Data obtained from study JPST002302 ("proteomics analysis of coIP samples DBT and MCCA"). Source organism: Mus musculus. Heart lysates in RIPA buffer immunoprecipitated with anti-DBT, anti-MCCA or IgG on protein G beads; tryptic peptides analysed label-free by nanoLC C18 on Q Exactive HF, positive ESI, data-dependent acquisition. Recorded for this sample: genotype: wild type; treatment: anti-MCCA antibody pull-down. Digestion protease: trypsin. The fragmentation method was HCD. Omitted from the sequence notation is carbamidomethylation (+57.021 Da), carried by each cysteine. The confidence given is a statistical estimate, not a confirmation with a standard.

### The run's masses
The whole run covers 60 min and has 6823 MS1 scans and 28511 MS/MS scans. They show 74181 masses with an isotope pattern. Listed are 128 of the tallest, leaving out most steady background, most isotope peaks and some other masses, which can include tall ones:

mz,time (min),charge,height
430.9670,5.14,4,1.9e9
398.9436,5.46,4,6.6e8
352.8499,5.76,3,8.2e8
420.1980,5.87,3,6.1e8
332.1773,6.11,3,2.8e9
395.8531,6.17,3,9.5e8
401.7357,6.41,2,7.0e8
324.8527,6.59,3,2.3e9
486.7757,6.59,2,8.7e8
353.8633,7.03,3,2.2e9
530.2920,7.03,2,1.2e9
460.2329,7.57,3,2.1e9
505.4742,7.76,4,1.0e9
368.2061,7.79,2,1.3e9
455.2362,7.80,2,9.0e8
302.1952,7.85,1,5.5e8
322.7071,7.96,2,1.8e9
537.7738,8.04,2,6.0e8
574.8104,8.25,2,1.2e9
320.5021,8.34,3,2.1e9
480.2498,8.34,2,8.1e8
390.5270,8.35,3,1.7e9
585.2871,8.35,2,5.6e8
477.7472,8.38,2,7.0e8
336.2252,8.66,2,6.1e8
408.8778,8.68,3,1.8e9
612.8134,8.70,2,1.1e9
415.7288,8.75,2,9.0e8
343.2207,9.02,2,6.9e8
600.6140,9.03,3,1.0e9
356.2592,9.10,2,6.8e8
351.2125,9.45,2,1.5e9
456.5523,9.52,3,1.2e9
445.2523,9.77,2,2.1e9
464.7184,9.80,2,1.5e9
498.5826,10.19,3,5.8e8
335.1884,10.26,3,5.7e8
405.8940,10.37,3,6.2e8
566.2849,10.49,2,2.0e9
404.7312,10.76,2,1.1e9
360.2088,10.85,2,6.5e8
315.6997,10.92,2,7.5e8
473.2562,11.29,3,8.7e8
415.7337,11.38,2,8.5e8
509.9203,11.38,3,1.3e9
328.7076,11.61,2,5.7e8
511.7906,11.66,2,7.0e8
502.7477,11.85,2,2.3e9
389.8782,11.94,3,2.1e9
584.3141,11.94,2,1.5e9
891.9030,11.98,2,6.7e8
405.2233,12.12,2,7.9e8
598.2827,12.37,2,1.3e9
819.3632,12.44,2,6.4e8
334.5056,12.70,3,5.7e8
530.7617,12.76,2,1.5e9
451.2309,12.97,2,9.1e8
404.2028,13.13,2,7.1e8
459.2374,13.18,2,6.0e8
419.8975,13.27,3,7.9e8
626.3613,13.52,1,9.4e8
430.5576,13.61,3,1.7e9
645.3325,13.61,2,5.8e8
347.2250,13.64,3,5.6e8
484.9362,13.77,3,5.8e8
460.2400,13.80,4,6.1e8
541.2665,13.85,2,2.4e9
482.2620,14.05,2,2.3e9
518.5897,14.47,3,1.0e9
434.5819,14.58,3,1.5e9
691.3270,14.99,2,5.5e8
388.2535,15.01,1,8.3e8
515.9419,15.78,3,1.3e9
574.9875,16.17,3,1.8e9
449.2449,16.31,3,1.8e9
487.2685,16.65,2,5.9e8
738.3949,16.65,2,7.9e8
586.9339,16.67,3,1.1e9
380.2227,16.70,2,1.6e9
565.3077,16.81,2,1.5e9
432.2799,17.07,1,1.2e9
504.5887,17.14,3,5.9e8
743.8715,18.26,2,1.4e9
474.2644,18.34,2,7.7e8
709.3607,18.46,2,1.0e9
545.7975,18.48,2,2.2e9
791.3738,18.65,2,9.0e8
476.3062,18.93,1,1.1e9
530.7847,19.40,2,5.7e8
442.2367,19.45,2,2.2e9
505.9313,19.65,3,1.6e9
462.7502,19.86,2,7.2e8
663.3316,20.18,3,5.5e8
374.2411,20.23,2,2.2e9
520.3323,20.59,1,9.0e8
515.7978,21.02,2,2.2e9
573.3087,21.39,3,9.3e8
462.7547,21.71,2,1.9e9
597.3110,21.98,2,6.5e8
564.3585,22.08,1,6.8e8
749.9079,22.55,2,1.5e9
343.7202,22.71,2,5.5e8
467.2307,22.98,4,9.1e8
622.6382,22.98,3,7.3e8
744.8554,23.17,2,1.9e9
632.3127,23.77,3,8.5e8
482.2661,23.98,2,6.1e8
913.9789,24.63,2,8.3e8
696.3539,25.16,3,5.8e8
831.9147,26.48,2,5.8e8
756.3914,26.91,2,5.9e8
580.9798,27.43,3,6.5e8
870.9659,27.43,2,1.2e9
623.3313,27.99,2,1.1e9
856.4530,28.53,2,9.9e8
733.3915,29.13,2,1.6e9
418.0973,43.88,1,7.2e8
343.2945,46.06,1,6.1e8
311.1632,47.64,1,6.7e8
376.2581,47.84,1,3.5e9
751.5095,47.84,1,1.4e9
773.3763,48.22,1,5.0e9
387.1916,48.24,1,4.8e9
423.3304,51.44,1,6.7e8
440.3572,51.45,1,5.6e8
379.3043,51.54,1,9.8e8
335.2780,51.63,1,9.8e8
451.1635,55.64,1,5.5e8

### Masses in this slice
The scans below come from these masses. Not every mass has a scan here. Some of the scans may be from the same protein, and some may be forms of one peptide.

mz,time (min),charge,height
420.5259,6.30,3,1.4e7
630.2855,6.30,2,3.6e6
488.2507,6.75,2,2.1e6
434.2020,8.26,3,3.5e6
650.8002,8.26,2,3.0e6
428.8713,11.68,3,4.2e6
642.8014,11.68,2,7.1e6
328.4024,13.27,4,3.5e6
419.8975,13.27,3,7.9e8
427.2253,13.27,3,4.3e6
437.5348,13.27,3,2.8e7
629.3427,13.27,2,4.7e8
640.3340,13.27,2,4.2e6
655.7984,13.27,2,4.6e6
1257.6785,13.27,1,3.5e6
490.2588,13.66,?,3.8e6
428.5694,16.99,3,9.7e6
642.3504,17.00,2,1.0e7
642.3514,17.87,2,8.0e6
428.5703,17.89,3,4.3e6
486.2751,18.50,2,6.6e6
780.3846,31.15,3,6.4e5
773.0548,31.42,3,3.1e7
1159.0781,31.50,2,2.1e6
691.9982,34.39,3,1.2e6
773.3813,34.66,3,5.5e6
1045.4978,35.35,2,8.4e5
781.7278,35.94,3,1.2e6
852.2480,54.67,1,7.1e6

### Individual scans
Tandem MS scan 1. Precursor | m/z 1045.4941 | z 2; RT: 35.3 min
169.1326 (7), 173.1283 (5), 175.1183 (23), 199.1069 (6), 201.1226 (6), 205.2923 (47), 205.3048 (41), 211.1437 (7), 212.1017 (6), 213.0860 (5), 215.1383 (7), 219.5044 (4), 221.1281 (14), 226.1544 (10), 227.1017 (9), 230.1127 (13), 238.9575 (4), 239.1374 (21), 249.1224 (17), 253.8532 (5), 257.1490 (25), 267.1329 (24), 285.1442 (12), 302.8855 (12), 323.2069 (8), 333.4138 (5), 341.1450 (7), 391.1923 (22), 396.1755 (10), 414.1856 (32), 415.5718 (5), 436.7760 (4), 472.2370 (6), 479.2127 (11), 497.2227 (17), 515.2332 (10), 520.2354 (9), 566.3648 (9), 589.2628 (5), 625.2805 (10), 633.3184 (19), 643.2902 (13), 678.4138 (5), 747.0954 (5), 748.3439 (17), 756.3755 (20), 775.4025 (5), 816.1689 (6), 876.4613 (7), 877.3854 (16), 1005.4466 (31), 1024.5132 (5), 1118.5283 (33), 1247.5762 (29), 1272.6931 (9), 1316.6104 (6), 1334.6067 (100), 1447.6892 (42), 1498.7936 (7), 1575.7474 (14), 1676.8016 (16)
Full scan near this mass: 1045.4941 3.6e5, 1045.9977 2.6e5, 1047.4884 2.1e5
What each peak is: 175.1183 -> y1 +R, 391.1923 -> y3 +SE, 520.2354 -> y4 +E, 633.3184 -> y5 +L, 748.3439 -> y6 +D, 877.3854 -> y7 +E, 1005.4466 -> y8 +Q, 1118.5283 -> y9 +L, 1247.5762 -> y10 +E, 1334.6067 -> y11 +S, 1447.6892 -> y12 +I, 1575.7474 -> y13 +Q, 1676.8016 -> y14 +T, 285.1442 -> b2 +[+42.0106]-EL, 414.1856 -> b3 +E, 515.2332 -> b4 +T, 643.2902 -> b5 +Q, 756.3755 -> b6 +I, 267.1329 -> b2-H2O, 396.1755 -> b3-H2O, 497.2227 -> b4-H2O, 625.2805 -> b5-H2O, 257.1490 -> a2, 173.1283 -> internal IS-CO, 201.1226 -> internal IS, 212.1017 -> internal TQ-H2O, 230.1127 -> internal TQ, 472.2370 -> internal LETQ
Peptide call: [+42.0106]-ELETQISELQEDLESER
Confidence: 0.75

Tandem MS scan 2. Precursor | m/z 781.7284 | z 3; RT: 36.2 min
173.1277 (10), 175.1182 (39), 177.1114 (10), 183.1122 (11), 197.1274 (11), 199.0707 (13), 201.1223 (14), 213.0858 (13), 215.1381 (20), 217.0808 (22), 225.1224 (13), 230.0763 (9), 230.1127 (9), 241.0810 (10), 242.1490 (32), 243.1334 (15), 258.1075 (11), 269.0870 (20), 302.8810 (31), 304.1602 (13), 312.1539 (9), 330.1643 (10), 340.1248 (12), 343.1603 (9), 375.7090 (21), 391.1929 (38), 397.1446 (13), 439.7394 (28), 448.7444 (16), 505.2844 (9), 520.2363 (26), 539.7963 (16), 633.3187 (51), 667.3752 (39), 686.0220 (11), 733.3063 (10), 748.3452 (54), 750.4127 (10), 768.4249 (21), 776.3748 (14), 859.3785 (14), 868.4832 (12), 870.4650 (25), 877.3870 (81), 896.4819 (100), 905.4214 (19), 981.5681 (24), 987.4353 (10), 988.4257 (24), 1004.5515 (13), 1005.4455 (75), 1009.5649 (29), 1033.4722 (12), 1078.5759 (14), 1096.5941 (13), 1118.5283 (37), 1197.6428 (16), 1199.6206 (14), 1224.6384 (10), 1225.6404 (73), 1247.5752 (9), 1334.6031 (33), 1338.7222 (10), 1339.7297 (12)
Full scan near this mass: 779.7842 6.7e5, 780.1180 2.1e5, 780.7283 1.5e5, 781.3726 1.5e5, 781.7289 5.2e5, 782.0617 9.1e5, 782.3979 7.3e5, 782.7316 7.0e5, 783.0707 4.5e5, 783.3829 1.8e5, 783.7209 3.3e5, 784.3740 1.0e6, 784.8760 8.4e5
What each peak is: 175.1182 -> y1 +R, 304.1602 -> y2 +E, 391.1929 -> y3 +S, 520.2363 -> y4 +E, 633.3187 -> y5 +L, 748.3452 -> y6 +D, 877.3870 -> y7 +E, 1005.4455 -> y8 +Q, 1118.5283 -> y9 +L, 1247.5752 -> y10 +E, 1334.6031 -> y11 +S, 667.3752 -> b5, 768.4249 -> b6 +T, 896.4819 -> b7 +Q, 448.7444 -> b7^2+, 1009.5649 -> b8 +I, 505.2844 -> b8^2+, 1096.5941 -> b9 +S, 1225.6404 -> b10 +E, 1338.7222 -> b11 +L, 859.3785 -> y7-H2O, 987.4353 -> y8-H2O, 988.4257 -> y8-NH3, 750.4127 -> b6-H2O, 375.7090 -> b6-H2O^2+, 439.7394 -> b7-H2O^2+, 539.7963 -> b9-H2O^2+, 868.4832 -> a7, 981.5681 -> a8, 1197.6428 -> a10, 173.1277 -> internal IS-CO, 183.1122 -> internal IS-H2O, 199.0707 -> internal SE-H2O, 201.1223 -> internal IS, 215.1381 -> internal EL-CO, 217.0808 -> internal SE, 225.1224 -> internal EL-H2O, 230.1127 -> internal TQ, 242.1490 -> internal QI, 243.1334 -> internal EL, 258.1075 -> internal QE, 312.1539 -> internal ISE-H2O, 330.1643 -> internal ISE, 1339.7297 -> b11 isotope
Peptide call: [+26.0157]-IRELETQISELQEDLESER
Confidence: 0.70

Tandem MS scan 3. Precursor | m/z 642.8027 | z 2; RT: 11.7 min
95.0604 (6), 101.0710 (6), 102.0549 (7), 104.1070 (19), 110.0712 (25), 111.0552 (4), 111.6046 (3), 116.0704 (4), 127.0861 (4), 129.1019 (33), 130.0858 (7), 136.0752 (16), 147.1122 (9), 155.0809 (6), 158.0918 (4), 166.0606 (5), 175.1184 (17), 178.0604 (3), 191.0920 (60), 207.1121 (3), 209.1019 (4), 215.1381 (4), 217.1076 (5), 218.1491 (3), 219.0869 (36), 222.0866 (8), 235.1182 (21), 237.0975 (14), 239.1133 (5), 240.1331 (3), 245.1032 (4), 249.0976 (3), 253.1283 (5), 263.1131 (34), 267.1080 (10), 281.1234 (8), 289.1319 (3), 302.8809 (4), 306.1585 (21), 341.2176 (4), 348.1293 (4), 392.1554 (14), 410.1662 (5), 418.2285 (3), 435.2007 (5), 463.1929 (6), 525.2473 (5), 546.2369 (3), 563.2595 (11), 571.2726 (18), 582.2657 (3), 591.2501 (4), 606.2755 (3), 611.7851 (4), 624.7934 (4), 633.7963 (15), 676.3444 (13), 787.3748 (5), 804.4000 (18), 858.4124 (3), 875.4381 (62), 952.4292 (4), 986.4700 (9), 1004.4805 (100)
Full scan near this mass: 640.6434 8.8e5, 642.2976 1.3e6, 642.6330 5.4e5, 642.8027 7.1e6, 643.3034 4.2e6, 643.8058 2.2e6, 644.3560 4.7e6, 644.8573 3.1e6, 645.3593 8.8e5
What each peak is: 175.1184 -> y1 +R, 306.1585 -> y2 +M, 435.2007 -> y3 +E, 563.2595 -> y4 +Q, 676.3444 -> y5 +I, 804.4000 -> y6 +Q, 875.4381 -> y7 +A, 1004.4805 -> y8 +E, 571.2726 -> y9^2+ +H, 281.1234 -> b2 +[+42.0106]-TH, 410.1662 -> b3 +E, 158.0918 -> y1-NH3, 289.1319 -> y2-NH3, 546.2369 -> y4-NH3, 787.3748 -> y6-NH3, 858.4124 -> y7-NH3, 986.4700 -> y8-H2O, 263.1131 -> b2-H2O, 392.1554 -> b3-H2O, 463.1929 -> b4-H2O, 591.2501 -> b5-H2O, 116.0704 -> a1, 253.1283 -> a2, 633.7963 -> p-H2O^2+, 239.1133 -> internal HE-CO, 249.0976 -> internal HE-H2O, 267.1080 -> internal HE, 101.0710 -> immonium Q, 102.0549 -> immonium E, 110.0712 -> immonium H
Peptide call: [+42.0106]-THEAQIQEMR
Confidence: 0.90

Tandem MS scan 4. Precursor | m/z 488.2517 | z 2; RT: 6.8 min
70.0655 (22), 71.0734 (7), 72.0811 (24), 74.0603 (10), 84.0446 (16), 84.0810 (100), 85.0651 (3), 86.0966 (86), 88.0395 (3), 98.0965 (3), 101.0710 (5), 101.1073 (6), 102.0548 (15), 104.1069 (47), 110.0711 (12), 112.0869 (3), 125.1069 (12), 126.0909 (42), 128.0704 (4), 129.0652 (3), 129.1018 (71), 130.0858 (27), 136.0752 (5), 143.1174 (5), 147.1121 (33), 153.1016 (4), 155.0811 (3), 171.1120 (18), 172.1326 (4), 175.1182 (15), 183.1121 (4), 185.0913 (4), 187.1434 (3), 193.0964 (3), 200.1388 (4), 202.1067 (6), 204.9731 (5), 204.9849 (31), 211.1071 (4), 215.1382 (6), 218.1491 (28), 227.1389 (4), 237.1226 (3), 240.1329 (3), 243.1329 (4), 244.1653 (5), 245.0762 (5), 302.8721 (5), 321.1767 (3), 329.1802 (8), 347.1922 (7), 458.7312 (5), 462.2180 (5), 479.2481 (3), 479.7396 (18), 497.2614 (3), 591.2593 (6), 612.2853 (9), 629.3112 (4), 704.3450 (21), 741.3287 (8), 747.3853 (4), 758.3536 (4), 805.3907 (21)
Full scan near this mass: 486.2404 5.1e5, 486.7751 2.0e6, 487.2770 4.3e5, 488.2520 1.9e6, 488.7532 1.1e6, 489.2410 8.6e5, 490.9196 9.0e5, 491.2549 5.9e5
What each peak is: 147.1121 -> y1 +K, 218.1491 -> y2 +A, 347.1922 -> y3 +E, 462.2180 -> y4 +D, 591.2593 -> y5 +E, 704.3450 -> y6 +L, 805.3907 -> y7 +T, 171.1120 -> b1 +[+42.0106]-K, 629.3112 -> b5, 758.3536 -> b6 +E, 129.1018 -> y1-H2O, 130.0858 -> y1-NH3, 200.1388 -> y2-H2O, 329.1802 -> y3-H2O, 497.2614 -> b4-NH3, 612.2853 -> b5-NH3, 741.3287 -> b6-NH3, 143.1174 -> a1, 244.1653 -> a2, 479.2481 -> p-H2O^2+, 479.7396 -> p-NH3^2+, 74.0603 -> immonium T, 84.0446 -> immonium E-H2O, 84.0810 -> immonium K-NH3, 86.0966 -> immonium L/I, 88.0395 -> immonium D, 101.1073 -> immonium K, 102.0548 -> immonium E
Peptide call: [+42.0106]-KTLEDEAK
Confidence: 0.90

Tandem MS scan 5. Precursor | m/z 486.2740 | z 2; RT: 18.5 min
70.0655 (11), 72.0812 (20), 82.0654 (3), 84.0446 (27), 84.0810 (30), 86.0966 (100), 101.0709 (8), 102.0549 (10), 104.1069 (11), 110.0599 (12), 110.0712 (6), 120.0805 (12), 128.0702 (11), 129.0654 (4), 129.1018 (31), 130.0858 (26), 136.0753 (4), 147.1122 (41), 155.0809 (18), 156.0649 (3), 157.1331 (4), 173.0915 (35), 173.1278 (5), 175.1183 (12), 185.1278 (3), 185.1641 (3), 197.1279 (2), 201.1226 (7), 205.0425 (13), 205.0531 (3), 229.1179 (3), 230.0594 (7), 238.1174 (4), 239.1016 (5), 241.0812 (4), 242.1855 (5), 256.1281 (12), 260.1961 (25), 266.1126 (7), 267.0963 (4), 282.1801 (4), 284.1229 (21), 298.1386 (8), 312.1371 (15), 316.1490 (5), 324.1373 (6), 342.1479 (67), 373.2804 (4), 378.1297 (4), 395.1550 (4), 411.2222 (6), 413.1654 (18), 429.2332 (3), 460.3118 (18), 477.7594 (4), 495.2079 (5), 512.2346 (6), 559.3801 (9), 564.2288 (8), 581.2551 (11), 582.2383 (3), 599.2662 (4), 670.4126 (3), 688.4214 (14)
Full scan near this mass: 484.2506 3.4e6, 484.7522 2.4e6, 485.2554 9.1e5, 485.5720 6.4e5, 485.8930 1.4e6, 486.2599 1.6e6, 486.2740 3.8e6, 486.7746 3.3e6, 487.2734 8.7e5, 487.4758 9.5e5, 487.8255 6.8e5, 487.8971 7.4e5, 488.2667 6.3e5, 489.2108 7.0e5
What each peak is: 147.1122 -> y1 +K, 260.1961 -> y2 +L, 373.2804 -> y3 +I, 460.3118 -> y4 +S, 559.3801 -> y5 +V, 688.4214 -> y6 +E, 156.0649 -> b1 +[+26.0157]-E, 284.1229 -> b2 +Q, 413.1654 -> b3 +E, 512.2346 -> b4 +V, 599.2662 -> b5 +S, 129.1018 -> y1-H2O, 130.0858 -> y1-NH3, 242.1855 -> y2-H2O, 670.4126 -> y6-H2O, 266.1126 -> b2-H2O, 267.0963 -> b2-NH3, 395.1550 -> b3-H2O, 495.2079 -> b4-NH3, 581.2551 -> b5-H2O, 582.2383 -> b5-NH3, 128.0702 -> a1, 256.1281 -> a2, 477.7594 -> p-NH3^2+, 173.1278 -> internal SI-CO, 201.1226 -> internal SI, 229.1179 -> internal EV, 298.1386 -> internal EVS-H2O, 316.1490 -> internal EVS, 429.2332 -> internal EVSI, 72.0812 -> immonium V, 84.0446 -> immonium E-H2O, 84.0810 -> immonium K-NH3, 86.0966 -> immonium L/I, 101.0709 -> immonium Q, 102.0549 -> immonium E
Peptide call: [+26.0157]-EQEVSILK
Confidence: 0.90

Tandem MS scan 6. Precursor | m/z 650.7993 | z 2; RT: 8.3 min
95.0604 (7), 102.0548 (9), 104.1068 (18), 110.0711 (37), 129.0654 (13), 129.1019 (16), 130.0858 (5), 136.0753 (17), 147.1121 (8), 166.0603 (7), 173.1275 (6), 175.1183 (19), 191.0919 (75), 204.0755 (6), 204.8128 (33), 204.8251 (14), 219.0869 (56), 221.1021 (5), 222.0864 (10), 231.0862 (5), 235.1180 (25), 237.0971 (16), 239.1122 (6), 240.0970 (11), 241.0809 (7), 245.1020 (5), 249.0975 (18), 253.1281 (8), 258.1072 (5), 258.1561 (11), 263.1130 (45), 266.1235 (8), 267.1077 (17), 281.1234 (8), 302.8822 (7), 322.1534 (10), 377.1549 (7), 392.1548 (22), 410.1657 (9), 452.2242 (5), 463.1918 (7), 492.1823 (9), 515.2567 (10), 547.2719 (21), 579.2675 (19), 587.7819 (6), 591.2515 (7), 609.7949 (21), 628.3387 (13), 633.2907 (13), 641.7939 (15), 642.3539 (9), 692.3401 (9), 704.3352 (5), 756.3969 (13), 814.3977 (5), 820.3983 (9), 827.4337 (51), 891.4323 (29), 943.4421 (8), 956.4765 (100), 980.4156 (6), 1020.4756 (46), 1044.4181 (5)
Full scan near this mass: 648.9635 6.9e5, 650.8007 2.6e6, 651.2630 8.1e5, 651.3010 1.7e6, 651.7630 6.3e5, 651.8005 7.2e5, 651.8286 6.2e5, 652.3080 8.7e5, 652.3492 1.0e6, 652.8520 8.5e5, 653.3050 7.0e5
Compared with scan 3, the neutral mass is about 15.99 Da heavier. Recurring here: that scan's b2, b3 and y1. Shifted by that mass: scan 3's y2 to 322.1534, y5 to 692.3401, y6 to 820.3983, y7 to 891.4323, y8 to 1020.4756.
What each peak is: 175.1183 -> y1 +R, 322.1534 -> y2 +M[+15.9949], 692.3401 -> y5 +IQE, 820.3983 -> y6 +Q, 891.4323 -> y7 +A, 1020.4756 -> y8 +E, 579.2675 -> y9^2+ +H, 281.1234 -> b2 +[+42.0106]-TH, 410.1657 -> b3 +E, 258.1561 -> y2-CH4SO, 515.2567 -> y4-CH4SO, 628.3387 -> y5-CH4SO, 756.3969 -> y6-CH4SO, 827.4337 -> y7-CH4SO, 956.4765 -> y8-CH4SO, 547.2719 -> y9-CH4SO^2+, 263.1130 -> b2-H2O, 392.1548 -> b3-H2O, 463.1918 -> b4-H2O, 591.2515 -> b5-H2O, 704.3352 -> b6-H2O, 253.1281 -> a2, 641.7939 -> p-H2O^2+, 102.0548 -> immonium E, 110.0711 -> immonium H
Peptide call: [+42.0106]-THEAQIQEM[+15.9949]R
Confidence: 0.90

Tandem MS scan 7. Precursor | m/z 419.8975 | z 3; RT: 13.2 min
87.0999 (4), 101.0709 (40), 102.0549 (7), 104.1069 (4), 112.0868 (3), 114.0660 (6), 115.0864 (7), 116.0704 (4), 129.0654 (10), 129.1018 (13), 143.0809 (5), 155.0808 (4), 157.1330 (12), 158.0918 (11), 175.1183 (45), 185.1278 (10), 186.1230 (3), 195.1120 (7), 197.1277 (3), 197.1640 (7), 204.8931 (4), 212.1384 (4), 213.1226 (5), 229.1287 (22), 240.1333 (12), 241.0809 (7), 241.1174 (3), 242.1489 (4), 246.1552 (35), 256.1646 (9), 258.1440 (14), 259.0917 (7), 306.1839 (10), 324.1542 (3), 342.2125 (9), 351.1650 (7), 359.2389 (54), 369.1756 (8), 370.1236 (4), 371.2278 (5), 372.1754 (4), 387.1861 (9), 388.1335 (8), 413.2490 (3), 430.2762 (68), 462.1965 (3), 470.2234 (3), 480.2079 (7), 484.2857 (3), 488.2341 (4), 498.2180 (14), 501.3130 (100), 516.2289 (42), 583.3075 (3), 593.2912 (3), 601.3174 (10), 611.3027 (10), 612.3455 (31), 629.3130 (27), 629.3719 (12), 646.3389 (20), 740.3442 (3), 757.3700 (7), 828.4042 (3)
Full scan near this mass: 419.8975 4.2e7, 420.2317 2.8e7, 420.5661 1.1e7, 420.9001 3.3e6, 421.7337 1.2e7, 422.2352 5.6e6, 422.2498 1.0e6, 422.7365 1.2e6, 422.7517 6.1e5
What each peak is: 175.1183 -> y1 +R, 246.1552 -> y2 +A, 359.2389 -> y3 +L, 430.2762 -> y4 +A, 501.3130 -> y5 +A, 629.3719 -> y6 +Q, 258.1440 -> b2 +KE, 387.1861 -> b3 +E, 516.2289 -> b4 +E, 629.3130 -> b5 +L, 757.3700 -> b6 +Q, 828.4042 -> b7 +A, 158.0918 -> y1-NH3, 229.1287 -> y2-NH3, 342.2125 -> y3-NH3, 413.2490 -> y4-NH3, 484.2857 -> y5-NH3, 612.3455 -> y6-NH3, 240.1333 -> b2-H2O, 241.1174 -> b2-NH3, 369.1756 -> b3-H2O, 498.2180 -> b4-H2O, 611.3027 -> b5-H2O, 740.3442 -> b6-NH3, 488.2341 -> a4, 601.3174 -> a5, 115.0864 -> internal AA-CO, 143.0809 -> internal AA, 157.1330 -> internal AL-CO, 185.1278 -> internal AL, 241.0809 -> internal EE-H2O, 242.1489 -> internal LQ, 256.1646 -> internal AAL, 259.0917 -> internal EE, 370.1236 -> internal EEE-H2O, 372.1754 -> internal EEL, 388.1335 -> internal EEE, 101.0709 -> immonium Q, 102.0549 -> immonium E, 112.0868 -> immonium R-NH3
Peptide call: KEEELQAALAR
Confidence: 0.99

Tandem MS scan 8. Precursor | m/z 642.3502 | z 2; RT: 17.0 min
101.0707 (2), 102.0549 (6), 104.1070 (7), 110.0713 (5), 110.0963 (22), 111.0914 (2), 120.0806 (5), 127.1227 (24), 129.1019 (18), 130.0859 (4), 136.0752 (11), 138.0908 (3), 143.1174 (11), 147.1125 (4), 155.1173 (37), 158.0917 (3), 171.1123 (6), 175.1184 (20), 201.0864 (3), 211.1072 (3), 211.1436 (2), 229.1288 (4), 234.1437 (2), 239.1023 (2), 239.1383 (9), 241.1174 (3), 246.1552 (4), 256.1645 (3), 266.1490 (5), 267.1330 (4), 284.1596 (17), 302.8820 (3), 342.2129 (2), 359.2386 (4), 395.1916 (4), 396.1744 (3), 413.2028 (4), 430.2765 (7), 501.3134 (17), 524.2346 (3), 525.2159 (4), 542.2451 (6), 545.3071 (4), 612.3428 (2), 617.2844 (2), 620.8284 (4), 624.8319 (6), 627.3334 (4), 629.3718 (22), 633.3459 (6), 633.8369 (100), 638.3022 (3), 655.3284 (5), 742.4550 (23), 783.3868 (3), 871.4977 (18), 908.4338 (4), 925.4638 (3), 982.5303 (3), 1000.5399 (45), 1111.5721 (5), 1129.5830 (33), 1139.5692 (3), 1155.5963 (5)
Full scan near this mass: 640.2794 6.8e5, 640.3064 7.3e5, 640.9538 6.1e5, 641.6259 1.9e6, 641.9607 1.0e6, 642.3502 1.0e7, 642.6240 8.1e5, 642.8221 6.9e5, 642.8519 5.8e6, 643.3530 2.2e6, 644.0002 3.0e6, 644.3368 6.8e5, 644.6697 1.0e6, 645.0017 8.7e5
Against scan 7, the neutral mass is about 26.02 Da heavier. The peaks in common include that scan's y1, y2, y3, y4, y5 and y6. Moved by the same mass: that scan's b2 to 284.1596, b3 to 413.2028, b4 to 542.2451, b5 to 655.3284, b6 to 783.3868.
What each peak is: 175.1184 -> y1 +R, 246.1552 -> y2 +A, 359.2386 -> y3 +L, 430.2765 -> y4 +A, 501.3134 -> y5 +A, 629.3718 -> y6 +Q, 742.4550 -> y7 +L, 871.4977 -> y8 +E, 1000.5399 -> y9 +E, 1129.5830 -> y10 +E, 155.1173 -> b1 +[+26.0157]-K, 284.1596 -> b2 +E, 413.2028 -> b3 +E, 542.2451 -> b4 +E, 655.3284 -> b5 +L, 783.3868 -> b6 +Q, 925.4638 -> b8 +AA, 158.0917 -> y1-NH3, 229.1288 -> y2-NH3, 342.2129 -> y3-NH3, 612.3428 -> y6-NH3, 982.5303 -> y9-H2O, 1111.5721 -> y10-H2O, 266.1490 -> b2-H2O, 267.1330 -> b2-NH3, 395.1916 -> b3-H2O, 396.1744 -> b3-NH3, 524.2346 -> b4-H2O, 525.2159 -> b4-NH3, 638.3022 -> b5-NH3, 908.4338 -> b8-NH3, 127.1227 -> a1, 256.1645 -> a2, 627.3334 -> a5, 633.3459 -> p-H2O^2+, 633.8369 -> p-NH3^2+, 101.0707 -> immonium Q, 102.0549 -> immonium E
Peptide call: [+26.0157]-KEEELQAALAR
Confidence: 0.90

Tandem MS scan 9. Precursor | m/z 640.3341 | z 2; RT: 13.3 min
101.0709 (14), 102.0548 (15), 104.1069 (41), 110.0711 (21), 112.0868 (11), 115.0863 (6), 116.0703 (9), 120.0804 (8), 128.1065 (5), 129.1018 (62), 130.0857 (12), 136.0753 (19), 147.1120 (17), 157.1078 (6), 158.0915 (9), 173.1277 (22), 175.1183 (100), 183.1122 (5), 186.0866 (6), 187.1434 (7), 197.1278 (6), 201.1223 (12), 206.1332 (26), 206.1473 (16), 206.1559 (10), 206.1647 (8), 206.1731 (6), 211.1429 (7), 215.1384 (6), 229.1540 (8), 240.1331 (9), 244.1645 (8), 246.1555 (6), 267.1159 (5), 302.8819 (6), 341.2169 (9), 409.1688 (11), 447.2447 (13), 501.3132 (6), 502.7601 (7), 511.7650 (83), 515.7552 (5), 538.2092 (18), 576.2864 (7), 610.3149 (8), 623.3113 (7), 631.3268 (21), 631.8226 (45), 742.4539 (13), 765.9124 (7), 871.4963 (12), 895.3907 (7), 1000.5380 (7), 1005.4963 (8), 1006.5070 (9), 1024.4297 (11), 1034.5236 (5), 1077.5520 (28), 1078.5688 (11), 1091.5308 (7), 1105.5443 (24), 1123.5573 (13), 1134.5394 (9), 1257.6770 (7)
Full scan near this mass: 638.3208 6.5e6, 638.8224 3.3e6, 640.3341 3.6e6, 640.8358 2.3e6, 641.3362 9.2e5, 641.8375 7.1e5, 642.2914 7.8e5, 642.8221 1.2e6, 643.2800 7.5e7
Relative to scan 7, this peptide measures about 21.98 Da heavier. The peaks in common include that scan's y1, y2 and y5. Moved by the same mass: that scan's b3 to 409.1688, b4 to 538.2092.
What each peak is: 175.1183 -> y1 +R, 246.1555 -> y2 +A, 501.3132 -> y5 +AAL, 742.4539 -> y7 +LQ, 871.4963 -> y8 +E, 1000.5380 -> y9 +E, 576.2864 -> y10^2+ +E[+21.9819], 409.1688 -> b3 +KE[+21.9819]E, 538.2092 -> b4 +E, 1105.5443 -> b10, 157.1078 -> y1-H2O, 158.0915 -> y1-NH3, 1134.5394 -> y10-NH3, 1077.5520 -> a10, 631.3268 -> p-H2O^2+, 631.8226 -> p-NH3^2+, 101.0709 -> immonium Q, 102.0548 -> immonium E, 112.0868 -> immonium R-NH3
Peptide call: KEEELQAALAR and a sodium ion in place of a proton (+21.982 Da), position not fixed by the fragments
Confidence: 0.90

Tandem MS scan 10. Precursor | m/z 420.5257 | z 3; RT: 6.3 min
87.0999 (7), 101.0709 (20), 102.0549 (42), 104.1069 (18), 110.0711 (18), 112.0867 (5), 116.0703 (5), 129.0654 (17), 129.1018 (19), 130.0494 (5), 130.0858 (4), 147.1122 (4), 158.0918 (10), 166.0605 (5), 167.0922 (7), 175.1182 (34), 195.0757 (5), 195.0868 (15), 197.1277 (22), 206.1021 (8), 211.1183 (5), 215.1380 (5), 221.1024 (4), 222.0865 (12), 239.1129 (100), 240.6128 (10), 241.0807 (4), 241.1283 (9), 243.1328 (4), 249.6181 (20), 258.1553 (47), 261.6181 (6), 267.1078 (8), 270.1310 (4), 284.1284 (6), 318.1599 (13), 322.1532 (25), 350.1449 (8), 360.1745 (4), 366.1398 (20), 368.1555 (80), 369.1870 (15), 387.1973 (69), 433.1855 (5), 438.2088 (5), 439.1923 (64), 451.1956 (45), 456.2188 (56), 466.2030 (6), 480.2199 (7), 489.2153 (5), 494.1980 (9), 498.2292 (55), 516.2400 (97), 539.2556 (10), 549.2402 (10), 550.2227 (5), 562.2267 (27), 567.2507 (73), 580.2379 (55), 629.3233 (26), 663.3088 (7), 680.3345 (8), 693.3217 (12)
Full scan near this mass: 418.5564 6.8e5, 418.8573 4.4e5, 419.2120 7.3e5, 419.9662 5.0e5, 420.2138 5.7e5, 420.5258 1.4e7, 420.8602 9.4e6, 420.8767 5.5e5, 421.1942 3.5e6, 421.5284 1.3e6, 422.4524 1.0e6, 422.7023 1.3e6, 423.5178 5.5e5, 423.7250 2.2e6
What each peak is: 175.1182 -> y1 +R, 322.1532 -> y2 +M[+15.9949], 451.1956 -> y3 +E, 580.2379 -> y4 +Q[+0.9840], 693.3217 -> y5 +I, 239.1129 -> b2 +TH, 368.1555 -> b3 +E, 439.1923 -> b4 +A, 567.2507 -> b5 +Q, 284.1284 -> b5^2+, 680.3345 -> b6 +I, 158.0918 -> y1-NH3, 258.1553 -> y2-CH4SO, 387.1973 -> y3-CH4SO, 433.1855 -> y3-H2O, 516.2400 -> y4-CH4SO, 562.2267 -> y4-H2O, 629.3233 -> y5-CH4SO, 221.1024 -> b2-H2O, 350.1449 -> b3-H2O, 549.2402 -> b5-H2O, 550.2227 -> b5-NH3, 663.3088 -> b6-NH3, 211.1183 -> a2, 539.2556 -> a5, 215.1380 -> internal IQ[+0.9840]-CO, 243.1328 -> internal IQ[+0.9840], 267.1078 -> internal HE, 466.2030 -> internal HEAQ, 101.0709 -> immonium Q, 102.0549 -> immonium E, 110.0711 -> immonium H, 112.0867 -> immonium R-NH3
Peptide call: THEAQIQ[+0.9840]EM[+15.9949]R
Confidence: 0.99

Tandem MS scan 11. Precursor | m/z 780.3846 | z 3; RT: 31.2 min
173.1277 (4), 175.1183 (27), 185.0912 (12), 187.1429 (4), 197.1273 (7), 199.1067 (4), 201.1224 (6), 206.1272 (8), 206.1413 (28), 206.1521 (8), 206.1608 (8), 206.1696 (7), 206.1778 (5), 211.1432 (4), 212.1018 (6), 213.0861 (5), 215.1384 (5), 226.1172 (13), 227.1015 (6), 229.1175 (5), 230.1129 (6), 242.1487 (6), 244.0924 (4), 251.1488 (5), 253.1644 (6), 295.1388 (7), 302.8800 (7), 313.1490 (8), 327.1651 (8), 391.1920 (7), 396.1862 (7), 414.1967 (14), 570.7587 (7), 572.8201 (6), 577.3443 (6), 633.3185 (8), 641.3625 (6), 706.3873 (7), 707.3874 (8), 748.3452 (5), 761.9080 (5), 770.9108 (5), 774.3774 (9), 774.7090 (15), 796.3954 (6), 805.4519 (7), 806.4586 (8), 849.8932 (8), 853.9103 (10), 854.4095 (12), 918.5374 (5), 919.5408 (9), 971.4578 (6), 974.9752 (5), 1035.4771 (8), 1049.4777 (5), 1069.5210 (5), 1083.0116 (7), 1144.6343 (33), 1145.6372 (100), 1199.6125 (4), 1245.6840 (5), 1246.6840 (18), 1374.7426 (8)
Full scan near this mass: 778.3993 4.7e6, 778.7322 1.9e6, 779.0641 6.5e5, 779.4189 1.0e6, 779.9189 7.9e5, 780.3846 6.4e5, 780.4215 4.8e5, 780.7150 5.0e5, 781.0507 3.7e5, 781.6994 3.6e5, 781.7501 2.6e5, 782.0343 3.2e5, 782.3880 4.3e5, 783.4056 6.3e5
What each peak is: 175.1183 -> y1 +R, 391.1920 -> y3 +SE, 633.3185 -> y5 +LE, 748.3452 -> y6 +D, 570.7587 -> y9^2+ +LQE[+21.9819], 849.8932 -> y14^2+, 1035.4771 -> y17^2+ +ELE, 641.3625 -> b5, 1199.6125 -> b10, 796.3954 -> b13^2+ +LQE[+21.9819], 853.9103 -> b14^2+ +D, 974.9752 -> b16^2+ +LE, 1083.0116 -> b18^2+ +SE, 253.1644 -> b2-NH3, 774.3774 -> p-H2O^3+, 774.7090 -> p-NH3^3+, 854.4095 -> b14^2+ isotope
Peptide call: IRELETQISELQEDLESER plus a sodium ion in place of a proton (+21.982 Da), site not determined
Confidence: 0.40

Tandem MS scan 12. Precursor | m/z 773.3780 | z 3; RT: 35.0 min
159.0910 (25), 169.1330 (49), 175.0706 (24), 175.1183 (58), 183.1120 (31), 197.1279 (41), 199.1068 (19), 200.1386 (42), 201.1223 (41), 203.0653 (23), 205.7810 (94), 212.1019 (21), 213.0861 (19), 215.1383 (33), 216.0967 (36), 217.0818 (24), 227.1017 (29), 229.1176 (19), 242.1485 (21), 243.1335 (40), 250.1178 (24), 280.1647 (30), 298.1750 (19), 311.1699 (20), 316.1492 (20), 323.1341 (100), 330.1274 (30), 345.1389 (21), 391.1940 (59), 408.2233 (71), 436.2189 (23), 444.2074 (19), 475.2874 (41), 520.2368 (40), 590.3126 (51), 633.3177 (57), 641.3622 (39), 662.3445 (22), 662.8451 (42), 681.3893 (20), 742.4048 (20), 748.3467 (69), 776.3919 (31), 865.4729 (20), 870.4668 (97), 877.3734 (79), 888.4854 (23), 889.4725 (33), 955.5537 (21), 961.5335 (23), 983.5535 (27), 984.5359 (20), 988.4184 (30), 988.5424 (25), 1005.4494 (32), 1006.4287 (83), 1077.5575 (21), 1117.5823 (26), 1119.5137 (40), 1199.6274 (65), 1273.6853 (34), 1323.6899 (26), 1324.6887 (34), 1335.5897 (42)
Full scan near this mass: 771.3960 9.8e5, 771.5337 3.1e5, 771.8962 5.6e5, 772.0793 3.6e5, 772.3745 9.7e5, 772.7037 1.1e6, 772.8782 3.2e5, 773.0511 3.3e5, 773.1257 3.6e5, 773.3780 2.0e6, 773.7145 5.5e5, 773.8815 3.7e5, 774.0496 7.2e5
What each peak is: 175.1183 -> y1 +R, 391.1940 -> y3 +SE, 520.2368 -> y4 +E, 633.3177 -> y5 +L, 748.3467 -> y6 +D, 1006.4287 -> y8 +Q[+0.9840]E, 1119.5137 -> y9 +L, 1335.5897 -> y11 +SE, 641.3622 -> b5, 742.4048 -> b6 +T, 870.4668 -> b7 +Q, 983.5535 -> b8 +I, 1199.6274 -> b10 +SE, 988.4184 -> y8-H2O, 955.5537 -> a8
Peptide call: IRELETQISELQ[+0.9840]EDLESER
Confidence: 0.98

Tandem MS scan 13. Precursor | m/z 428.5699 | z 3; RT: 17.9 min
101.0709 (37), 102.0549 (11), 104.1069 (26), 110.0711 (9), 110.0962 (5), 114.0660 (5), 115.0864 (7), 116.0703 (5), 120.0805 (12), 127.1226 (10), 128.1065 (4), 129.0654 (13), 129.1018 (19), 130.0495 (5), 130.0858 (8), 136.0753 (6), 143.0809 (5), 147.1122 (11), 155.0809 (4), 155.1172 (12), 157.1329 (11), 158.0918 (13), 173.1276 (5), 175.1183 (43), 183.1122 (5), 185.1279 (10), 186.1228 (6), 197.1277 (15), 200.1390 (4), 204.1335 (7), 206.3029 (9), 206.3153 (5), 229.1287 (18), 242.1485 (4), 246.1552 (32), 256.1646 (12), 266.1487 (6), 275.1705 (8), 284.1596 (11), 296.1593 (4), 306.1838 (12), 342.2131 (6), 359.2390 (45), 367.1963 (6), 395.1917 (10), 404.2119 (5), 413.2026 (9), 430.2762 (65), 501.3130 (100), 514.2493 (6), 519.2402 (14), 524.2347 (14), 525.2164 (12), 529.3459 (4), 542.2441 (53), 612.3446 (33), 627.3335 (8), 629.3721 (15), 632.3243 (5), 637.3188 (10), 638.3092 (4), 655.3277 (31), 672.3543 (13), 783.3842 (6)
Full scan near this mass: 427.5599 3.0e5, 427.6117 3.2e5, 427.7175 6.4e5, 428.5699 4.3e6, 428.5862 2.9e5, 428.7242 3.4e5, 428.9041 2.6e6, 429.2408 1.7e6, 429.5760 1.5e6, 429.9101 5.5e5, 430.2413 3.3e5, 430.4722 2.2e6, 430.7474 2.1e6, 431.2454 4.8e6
Same neutral mass as scan 8, at another charge. The peaks in common include scan 8's b5, b6, y1, y2, y3, y4, y5 and y6.
What each peak is: 175.1183 -> y1 +R, 246.1552 -> y2 +A, 359.2390 -> y3 +L, 430.2762 -> y4 +A, 501.3130 -> y5 +A, 629.3721 -> y6 +Q, 155.1172 -> b1 +[+26.0157]-K, 284.1596 -> b2 +E, 413.2026 -> b3 +E, 542.2441 -> b4 +E, 655.3277 -> b5 +L, 783.3842 -> b6 +Q, 158.0918 -> y1-NH3, 229.1287 -> y2-NH3, 342.2131 -> y3-NH3, 612.3446 -> y6-NH3, 266.1487 -> b2-H2O, 395.1917 -> b3-H2O, 524.2347 -> b4-H2O, 525.2164 -> b4-NH3, 637.3188 -> b5-H2O, 127.1226 -> a1, 256.1646 -> a2, 514.2493 -> a4, 627.3335 -> a5, 115.0864 -> internal AA-CO, 143.0809 -> internal AA, 157.1329 -> internal AL-CO, 185.1279 -> internal AL, 242.1485 -> internal LQ, 101.0709 -> immonium Q, 102.0549 -> immonium E
Peptide call: [+26.0157]-KEEELQAALAR
Confidence: 0.90

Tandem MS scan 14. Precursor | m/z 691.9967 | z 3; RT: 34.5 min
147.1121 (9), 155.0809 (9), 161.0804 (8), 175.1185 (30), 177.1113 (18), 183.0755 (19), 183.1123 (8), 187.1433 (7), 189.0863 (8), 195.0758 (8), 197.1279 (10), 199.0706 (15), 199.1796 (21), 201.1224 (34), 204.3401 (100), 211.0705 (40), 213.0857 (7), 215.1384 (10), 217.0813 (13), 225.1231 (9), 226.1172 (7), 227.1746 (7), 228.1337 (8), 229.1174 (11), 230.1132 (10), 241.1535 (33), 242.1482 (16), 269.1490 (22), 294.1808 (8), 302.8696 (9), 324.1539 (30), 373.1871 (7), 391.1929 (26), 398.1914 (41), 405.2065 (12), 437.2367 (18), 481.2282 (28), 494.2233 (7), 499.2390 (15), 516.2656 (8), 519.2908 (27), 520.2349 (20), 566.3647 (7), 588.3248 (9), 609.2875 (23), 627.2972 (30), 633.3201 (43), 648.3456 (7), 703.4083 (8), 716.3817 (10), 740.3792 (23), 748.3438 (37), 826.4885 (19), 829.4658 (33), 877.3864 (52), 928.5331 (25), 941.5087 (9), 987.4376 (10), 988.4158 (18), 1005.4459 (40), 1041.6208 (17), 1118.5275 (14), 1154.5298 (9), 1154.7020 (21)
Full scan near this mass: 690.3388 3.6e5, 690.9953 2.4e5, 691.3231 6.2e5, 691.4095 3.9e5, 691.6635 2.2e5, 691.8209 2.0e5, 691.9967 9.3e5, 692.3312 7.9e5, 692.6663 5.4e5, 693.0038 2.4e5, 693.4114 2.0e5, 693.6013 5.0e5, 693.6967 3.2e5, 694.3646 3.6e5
Relative to scan 12, the neutral mass is about 244.14 Da lighter. The peaks in common include that scan's y1, y3, y4, y5 and y6.
What each peak is: 175.1185 -> y1 +R, 391.1929 -> y3 +SE, 520.2349 -> y4 +E, 633.3201 -> y5 +L, 748.3438 -> y6 +D, 877.3864 -> y7 +E, 1005.4459 -> y8 +Q, 1118.5275 -> y9 +L, 269.1490 -> b2 +[+26.0157]-EL, 398.1914 -> b3 +E, 499.2390 -> b4 +T, 627.2972 -> b5 +Q, 740.3792 -> b6 +I, 987.4376 -> y8-H2O, 988.4158 -> y8-NH3, 494.2233 -> y8-H2O^2+, 481.2282 -> b4-H2O, 609.2875 -> b5-H2O, 241.1535 -> a2, 183.1123 -> internal IS-H2O, 189.0863 -> internal SE-CO, 199.0706 -> internal SE-H2O, 201.1224 -> internal IS, 217.0813 -> internal SE, 229.1174 -> internal DL, 230.1132 -> internal TQ, 242.1482 -> internal QI
Peptide call: [+26.0157]-ELETQISELQEDLESER
Confidence: 0.90

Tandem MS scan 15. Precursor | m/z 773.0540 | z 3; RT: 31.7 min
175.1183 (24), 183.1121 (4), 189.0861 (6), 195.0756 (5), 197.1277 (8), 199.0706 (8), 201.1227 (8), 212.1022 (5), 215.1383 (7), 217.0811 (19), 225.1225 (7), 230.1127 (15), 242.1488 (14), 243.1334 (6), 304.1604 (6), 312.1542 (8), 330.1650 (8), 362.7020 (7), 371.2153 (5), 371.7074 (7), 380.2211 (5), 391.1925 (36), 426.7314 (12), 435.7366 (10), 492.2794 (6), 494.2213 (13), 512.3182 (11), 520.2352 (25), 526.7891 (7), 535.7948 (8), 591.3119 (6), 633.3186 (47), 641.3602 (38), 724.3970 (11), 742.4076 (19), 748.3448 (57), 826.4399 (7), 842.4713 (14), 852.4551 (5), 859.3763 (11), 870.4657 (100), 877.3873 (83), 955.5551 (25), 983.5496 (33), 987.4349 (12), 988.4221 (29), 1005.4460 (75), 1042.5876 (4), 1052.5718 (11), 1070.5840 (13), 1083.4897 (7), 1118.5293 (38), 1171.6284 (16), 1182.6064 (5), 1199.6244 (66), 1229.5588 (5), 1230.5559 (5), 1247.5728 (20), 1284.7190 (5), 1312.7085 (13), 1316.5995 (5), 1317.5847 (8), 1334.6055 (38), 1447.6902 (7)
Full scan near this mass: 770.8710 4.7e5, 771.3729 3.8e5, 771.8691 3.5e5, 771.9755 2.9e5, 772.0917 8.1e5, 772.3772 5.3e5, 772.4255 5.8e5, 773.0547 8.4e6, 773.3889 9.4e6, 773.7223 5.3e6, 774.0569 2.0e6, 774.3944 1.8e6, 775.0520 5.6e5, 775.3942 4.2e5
Compared with scan 12, the neutral mass is about 0.97 Da lighter. The peaks in common include scan 12's b7, b8, b10, y1, y3, y4, y5 and y6. Moved by the same mass: scan 12's y8 to 1005.4460, y9 to 1118.5293, y11 to 1334.6055.
What each peak is: 175.1183 -> y1 +R, 304.1604 -> y2 +E, 391.1925 -> y3 +S, 520.2352 -> y4 +E, 633.3186 -> y5 +L, 748.3448 -> y6 +D, 877.3873 -> y7 +E, 1005.4460 -> y8 +Q, 1118.5293 -> y9 +L, 1247.5728 -> y10 +E, 1334.6055 -> y11 +S, 1447.6902 -> y12 +I, 512.3182 -> b4, 641.3602 -> b5 +E, 742.4076 -> b6 +T, 371.7074 -> b6^2+, 870.4657 -> b7 +Q, 435.7366 -> b7^2+, 983.5496 -> b8 +I, 492.2794 -> b8^2+, 1070.5840 -> b9 +S, 535.7948 -> b9^2+, 1199.6244 -> b10 +E, 1312.7085 -> b11 +L, 859.3763 -> y7-H2O, 987.4349 -> y8-H2O, 988.4221 -> y8-NH3, 494.2213 -> y8-H2O^2+, 1229.5588 -> y10-H2O, 1230.5559 -> y10-NH3, 1316.5995 -> y11-H2O, 1317.5847 -> y11-NH3, 724.3970 -> b6-H2O, 362.7020 -> b6-H2O^2+, 852.4551 -> b7-H2O, 426.7314 -> b7-H2O^2+, 1052.5718 -> b9-H2O, 526.7891 -> b9-H2O^2+, 1182.6064 -> b10-NH3, 591.3119 -> b10-H2O^2+, 842.4713 -> a7, 955.5551 -> a8, 1042.5876 -> a9, 1171.6284 -> a10, 1284.7190 -> a11, 183.1121 -> internal IS-H2O, 189.0861 -> internal SE-CO, 199.0706 -> internal SE-H2O, 201.1227 -> internal IS, 212.1022 -> internal TQ-H2O, 215.1383 -> internal EL-CO, 217.0811 -> internal SE, 225.1225 -> internal EL-H2O, 230.1127 -> internal TQ, 242.1488 -> internal QI, 243.1334 -> internal EL, 312.1542 -> internal ISE-H2O, 330.1650 -> internal ISE
Peptide call: IRELETQISELQEDLESER
Confidence: 0.99

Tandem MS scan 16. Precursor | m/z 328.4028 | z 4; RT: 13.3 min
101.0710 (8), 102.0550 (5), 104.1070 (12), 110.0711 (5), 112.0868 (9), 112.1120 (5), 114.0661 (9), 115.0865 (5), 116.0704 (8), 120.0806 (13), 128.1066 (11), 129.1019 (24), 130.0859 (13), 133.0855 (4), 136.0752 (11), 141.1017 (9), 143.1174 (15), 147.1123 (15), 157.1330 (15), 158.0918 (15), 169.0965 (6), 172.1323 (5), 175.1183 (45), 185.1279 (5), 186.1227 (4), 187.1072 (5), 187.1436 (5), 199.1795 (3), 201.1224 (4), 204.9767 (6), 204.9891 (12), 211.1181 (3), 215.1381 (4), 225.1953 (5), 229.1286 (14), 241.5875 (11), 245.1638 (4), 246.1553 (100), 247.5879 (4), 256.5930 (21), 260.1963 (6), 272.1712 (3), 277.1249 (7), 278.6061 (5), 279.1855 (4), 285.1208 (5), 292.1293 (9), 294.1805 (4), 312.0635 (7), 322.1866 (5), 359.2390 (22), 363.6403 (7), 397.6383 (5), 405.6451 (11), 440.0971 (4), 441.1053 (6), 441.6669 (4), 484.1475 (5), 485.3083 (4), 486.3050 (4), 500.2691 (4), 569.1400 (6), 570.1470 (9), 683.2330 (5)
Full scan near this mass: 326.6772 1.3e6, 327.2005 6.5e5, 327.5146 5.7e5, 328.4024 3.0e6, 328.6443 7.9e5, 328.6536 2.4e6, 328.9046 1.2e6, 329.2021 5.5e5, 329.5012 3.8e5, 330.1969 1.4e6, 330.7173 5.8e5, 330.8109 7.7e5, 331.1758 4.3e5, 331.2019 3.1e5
Compared with scan 7, this peptide measures about 52.91 Da heavier. The peaks in common include scan 7's y1, y2 and y3. Moved by the same mass: scan 7's b3 to 440.0971, b4 to 569.1400.
What each peak is: 175.1183 -> y1 +R, 246.1553 -> y2 +A, 359.2390 -> y3 +L, 440.0971 -> b3 +KEE[+52.9115], 569.1400 -> b4 +E, 405.6451 -> b6^2+ +LQ, 158.0918 -> y1-NH3, 229.1286 -> y2-NH3, 101.0710 -> immonium Q, 102.0550 -> immonium E, 112.0868 -> immonium R-NH3
Peptide call: KEEELQAALAR with an iron(III) ion in place of three protons (+52.911 Da); the site is not settled
Confidence: 0.90

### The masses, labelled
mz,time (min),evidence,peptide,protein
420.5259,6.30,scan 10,THEAQIQ[+0.9840]EM[+15.9949]R,Myh9
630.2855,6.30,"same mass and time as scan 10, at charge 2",THEAQIQ[+0.9840]EM[+15.9949]R,Myh9
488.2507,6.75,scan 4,[+42.0106]-KTLEDEAK,Myh9
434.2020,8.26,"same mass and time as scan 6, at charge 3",[+42.0106]-THEAQIQEM[+15.9949]R,Myh9
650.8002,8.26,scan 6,[+42.0106]-THEAQIQEM[+15.9949]R,Myh9
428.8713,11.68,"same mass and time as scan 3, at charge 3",[+42.0106]-THEAQIQEMR,Myh9
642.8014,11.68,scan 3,[+42.0106]-THEAQIQEMR,Myh9
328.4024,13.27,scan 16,"KEEELQAALAR and an iron(III) ion in place of three protons (+52.911 Da), position not fixed by the fragments",Myh9 (or a close relative)
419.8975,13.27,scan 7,KEEELQAALAR,Myh9 (or a close relative)
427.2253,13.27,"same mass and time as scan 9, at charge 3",KEEELQAALAR with a sodium ion in place of a proton (+21.982 Da) (unlocalised),Myh9 (or a close relative)
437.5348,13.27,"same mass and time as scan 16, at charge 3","KEEELQAALAR plus an iron(III) ion in place of three protons (+52.911 Da), site not determined",Myh9 (or a close relative)
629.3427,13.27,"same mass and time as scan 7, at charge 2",KEEELQAALAR,Myh9 (or a close relative)
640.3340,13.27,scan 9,KEEELQAALAR with a sodium ion in place of a proton (+21.982 Da) (unlocalised),Myh9 (or a close relative)
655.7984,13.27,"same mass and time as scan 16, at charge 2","KEEELQAALAR, carrying an iron(III) ion in place of three protons (+52.911 Da) at an undetermined site",Myh9 (or a close relative)
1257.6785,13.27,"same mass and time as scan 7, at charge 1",KEEELQAALAR,Myh9 (or a close relative)
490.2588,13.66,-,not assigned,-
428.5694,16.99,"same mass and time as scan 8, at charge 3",[+26.0157]-KEEELQAALAR,Myh9 (or a close relative)
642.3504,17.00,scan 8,[+26.0157]-KEEELQAALAR,Myh9 (or a close relative)
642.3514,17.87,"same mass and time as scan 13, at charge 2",[+26.0157]-KEEELQAALAR,Myh9 (or a close relative)
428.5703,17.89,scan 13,[+26.0157]-KEEELQAALAR,Myh9 (or a close relative)
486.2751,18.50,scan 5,[+26.0157]-EQEVSILK,Myh9
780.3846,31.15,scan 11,"IRELETQISELQEDLESER and a sodium ion in place of a proton (+21.982 Da), position not fixed by the fragments (only a guess)","Myh9, if the peptide is right"
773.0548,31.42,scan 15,IRELETQISELQEDLESER,Myh9
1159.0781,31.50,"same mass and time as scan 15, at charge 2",IRELETQISELQEDLESER,Myh9
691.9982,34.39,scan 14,[+26.0157]-ELETQISELQEDLESER,Myh9
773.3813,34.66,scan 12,IRELETQISELQ[+0.9840]EDLESER,Myh9
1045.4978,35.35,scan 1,[+42.0106]-ELETQISELQEDLESER (uncertain),"Myh9, if the peptide is right"
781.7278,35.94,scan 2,[+26.0157]-IRELETQISELQEDLESER (uncertain),"Myh9, if the peptide is right"
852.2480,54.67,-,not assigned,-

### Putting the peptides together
- Scans 3, 4, 5, 6, 7, 8, 9, 10, 12, 13, 14, 15 and 16: 6 peptides of Myosin-9 (Myh9, Q8VDD5). These scans cover residues 1081-1091, 1106-1124 and 1166-1191 of its 1960 residues. 1 of the peptides could also come from a close relative. Scans 1, 2 and 11 may belong here too.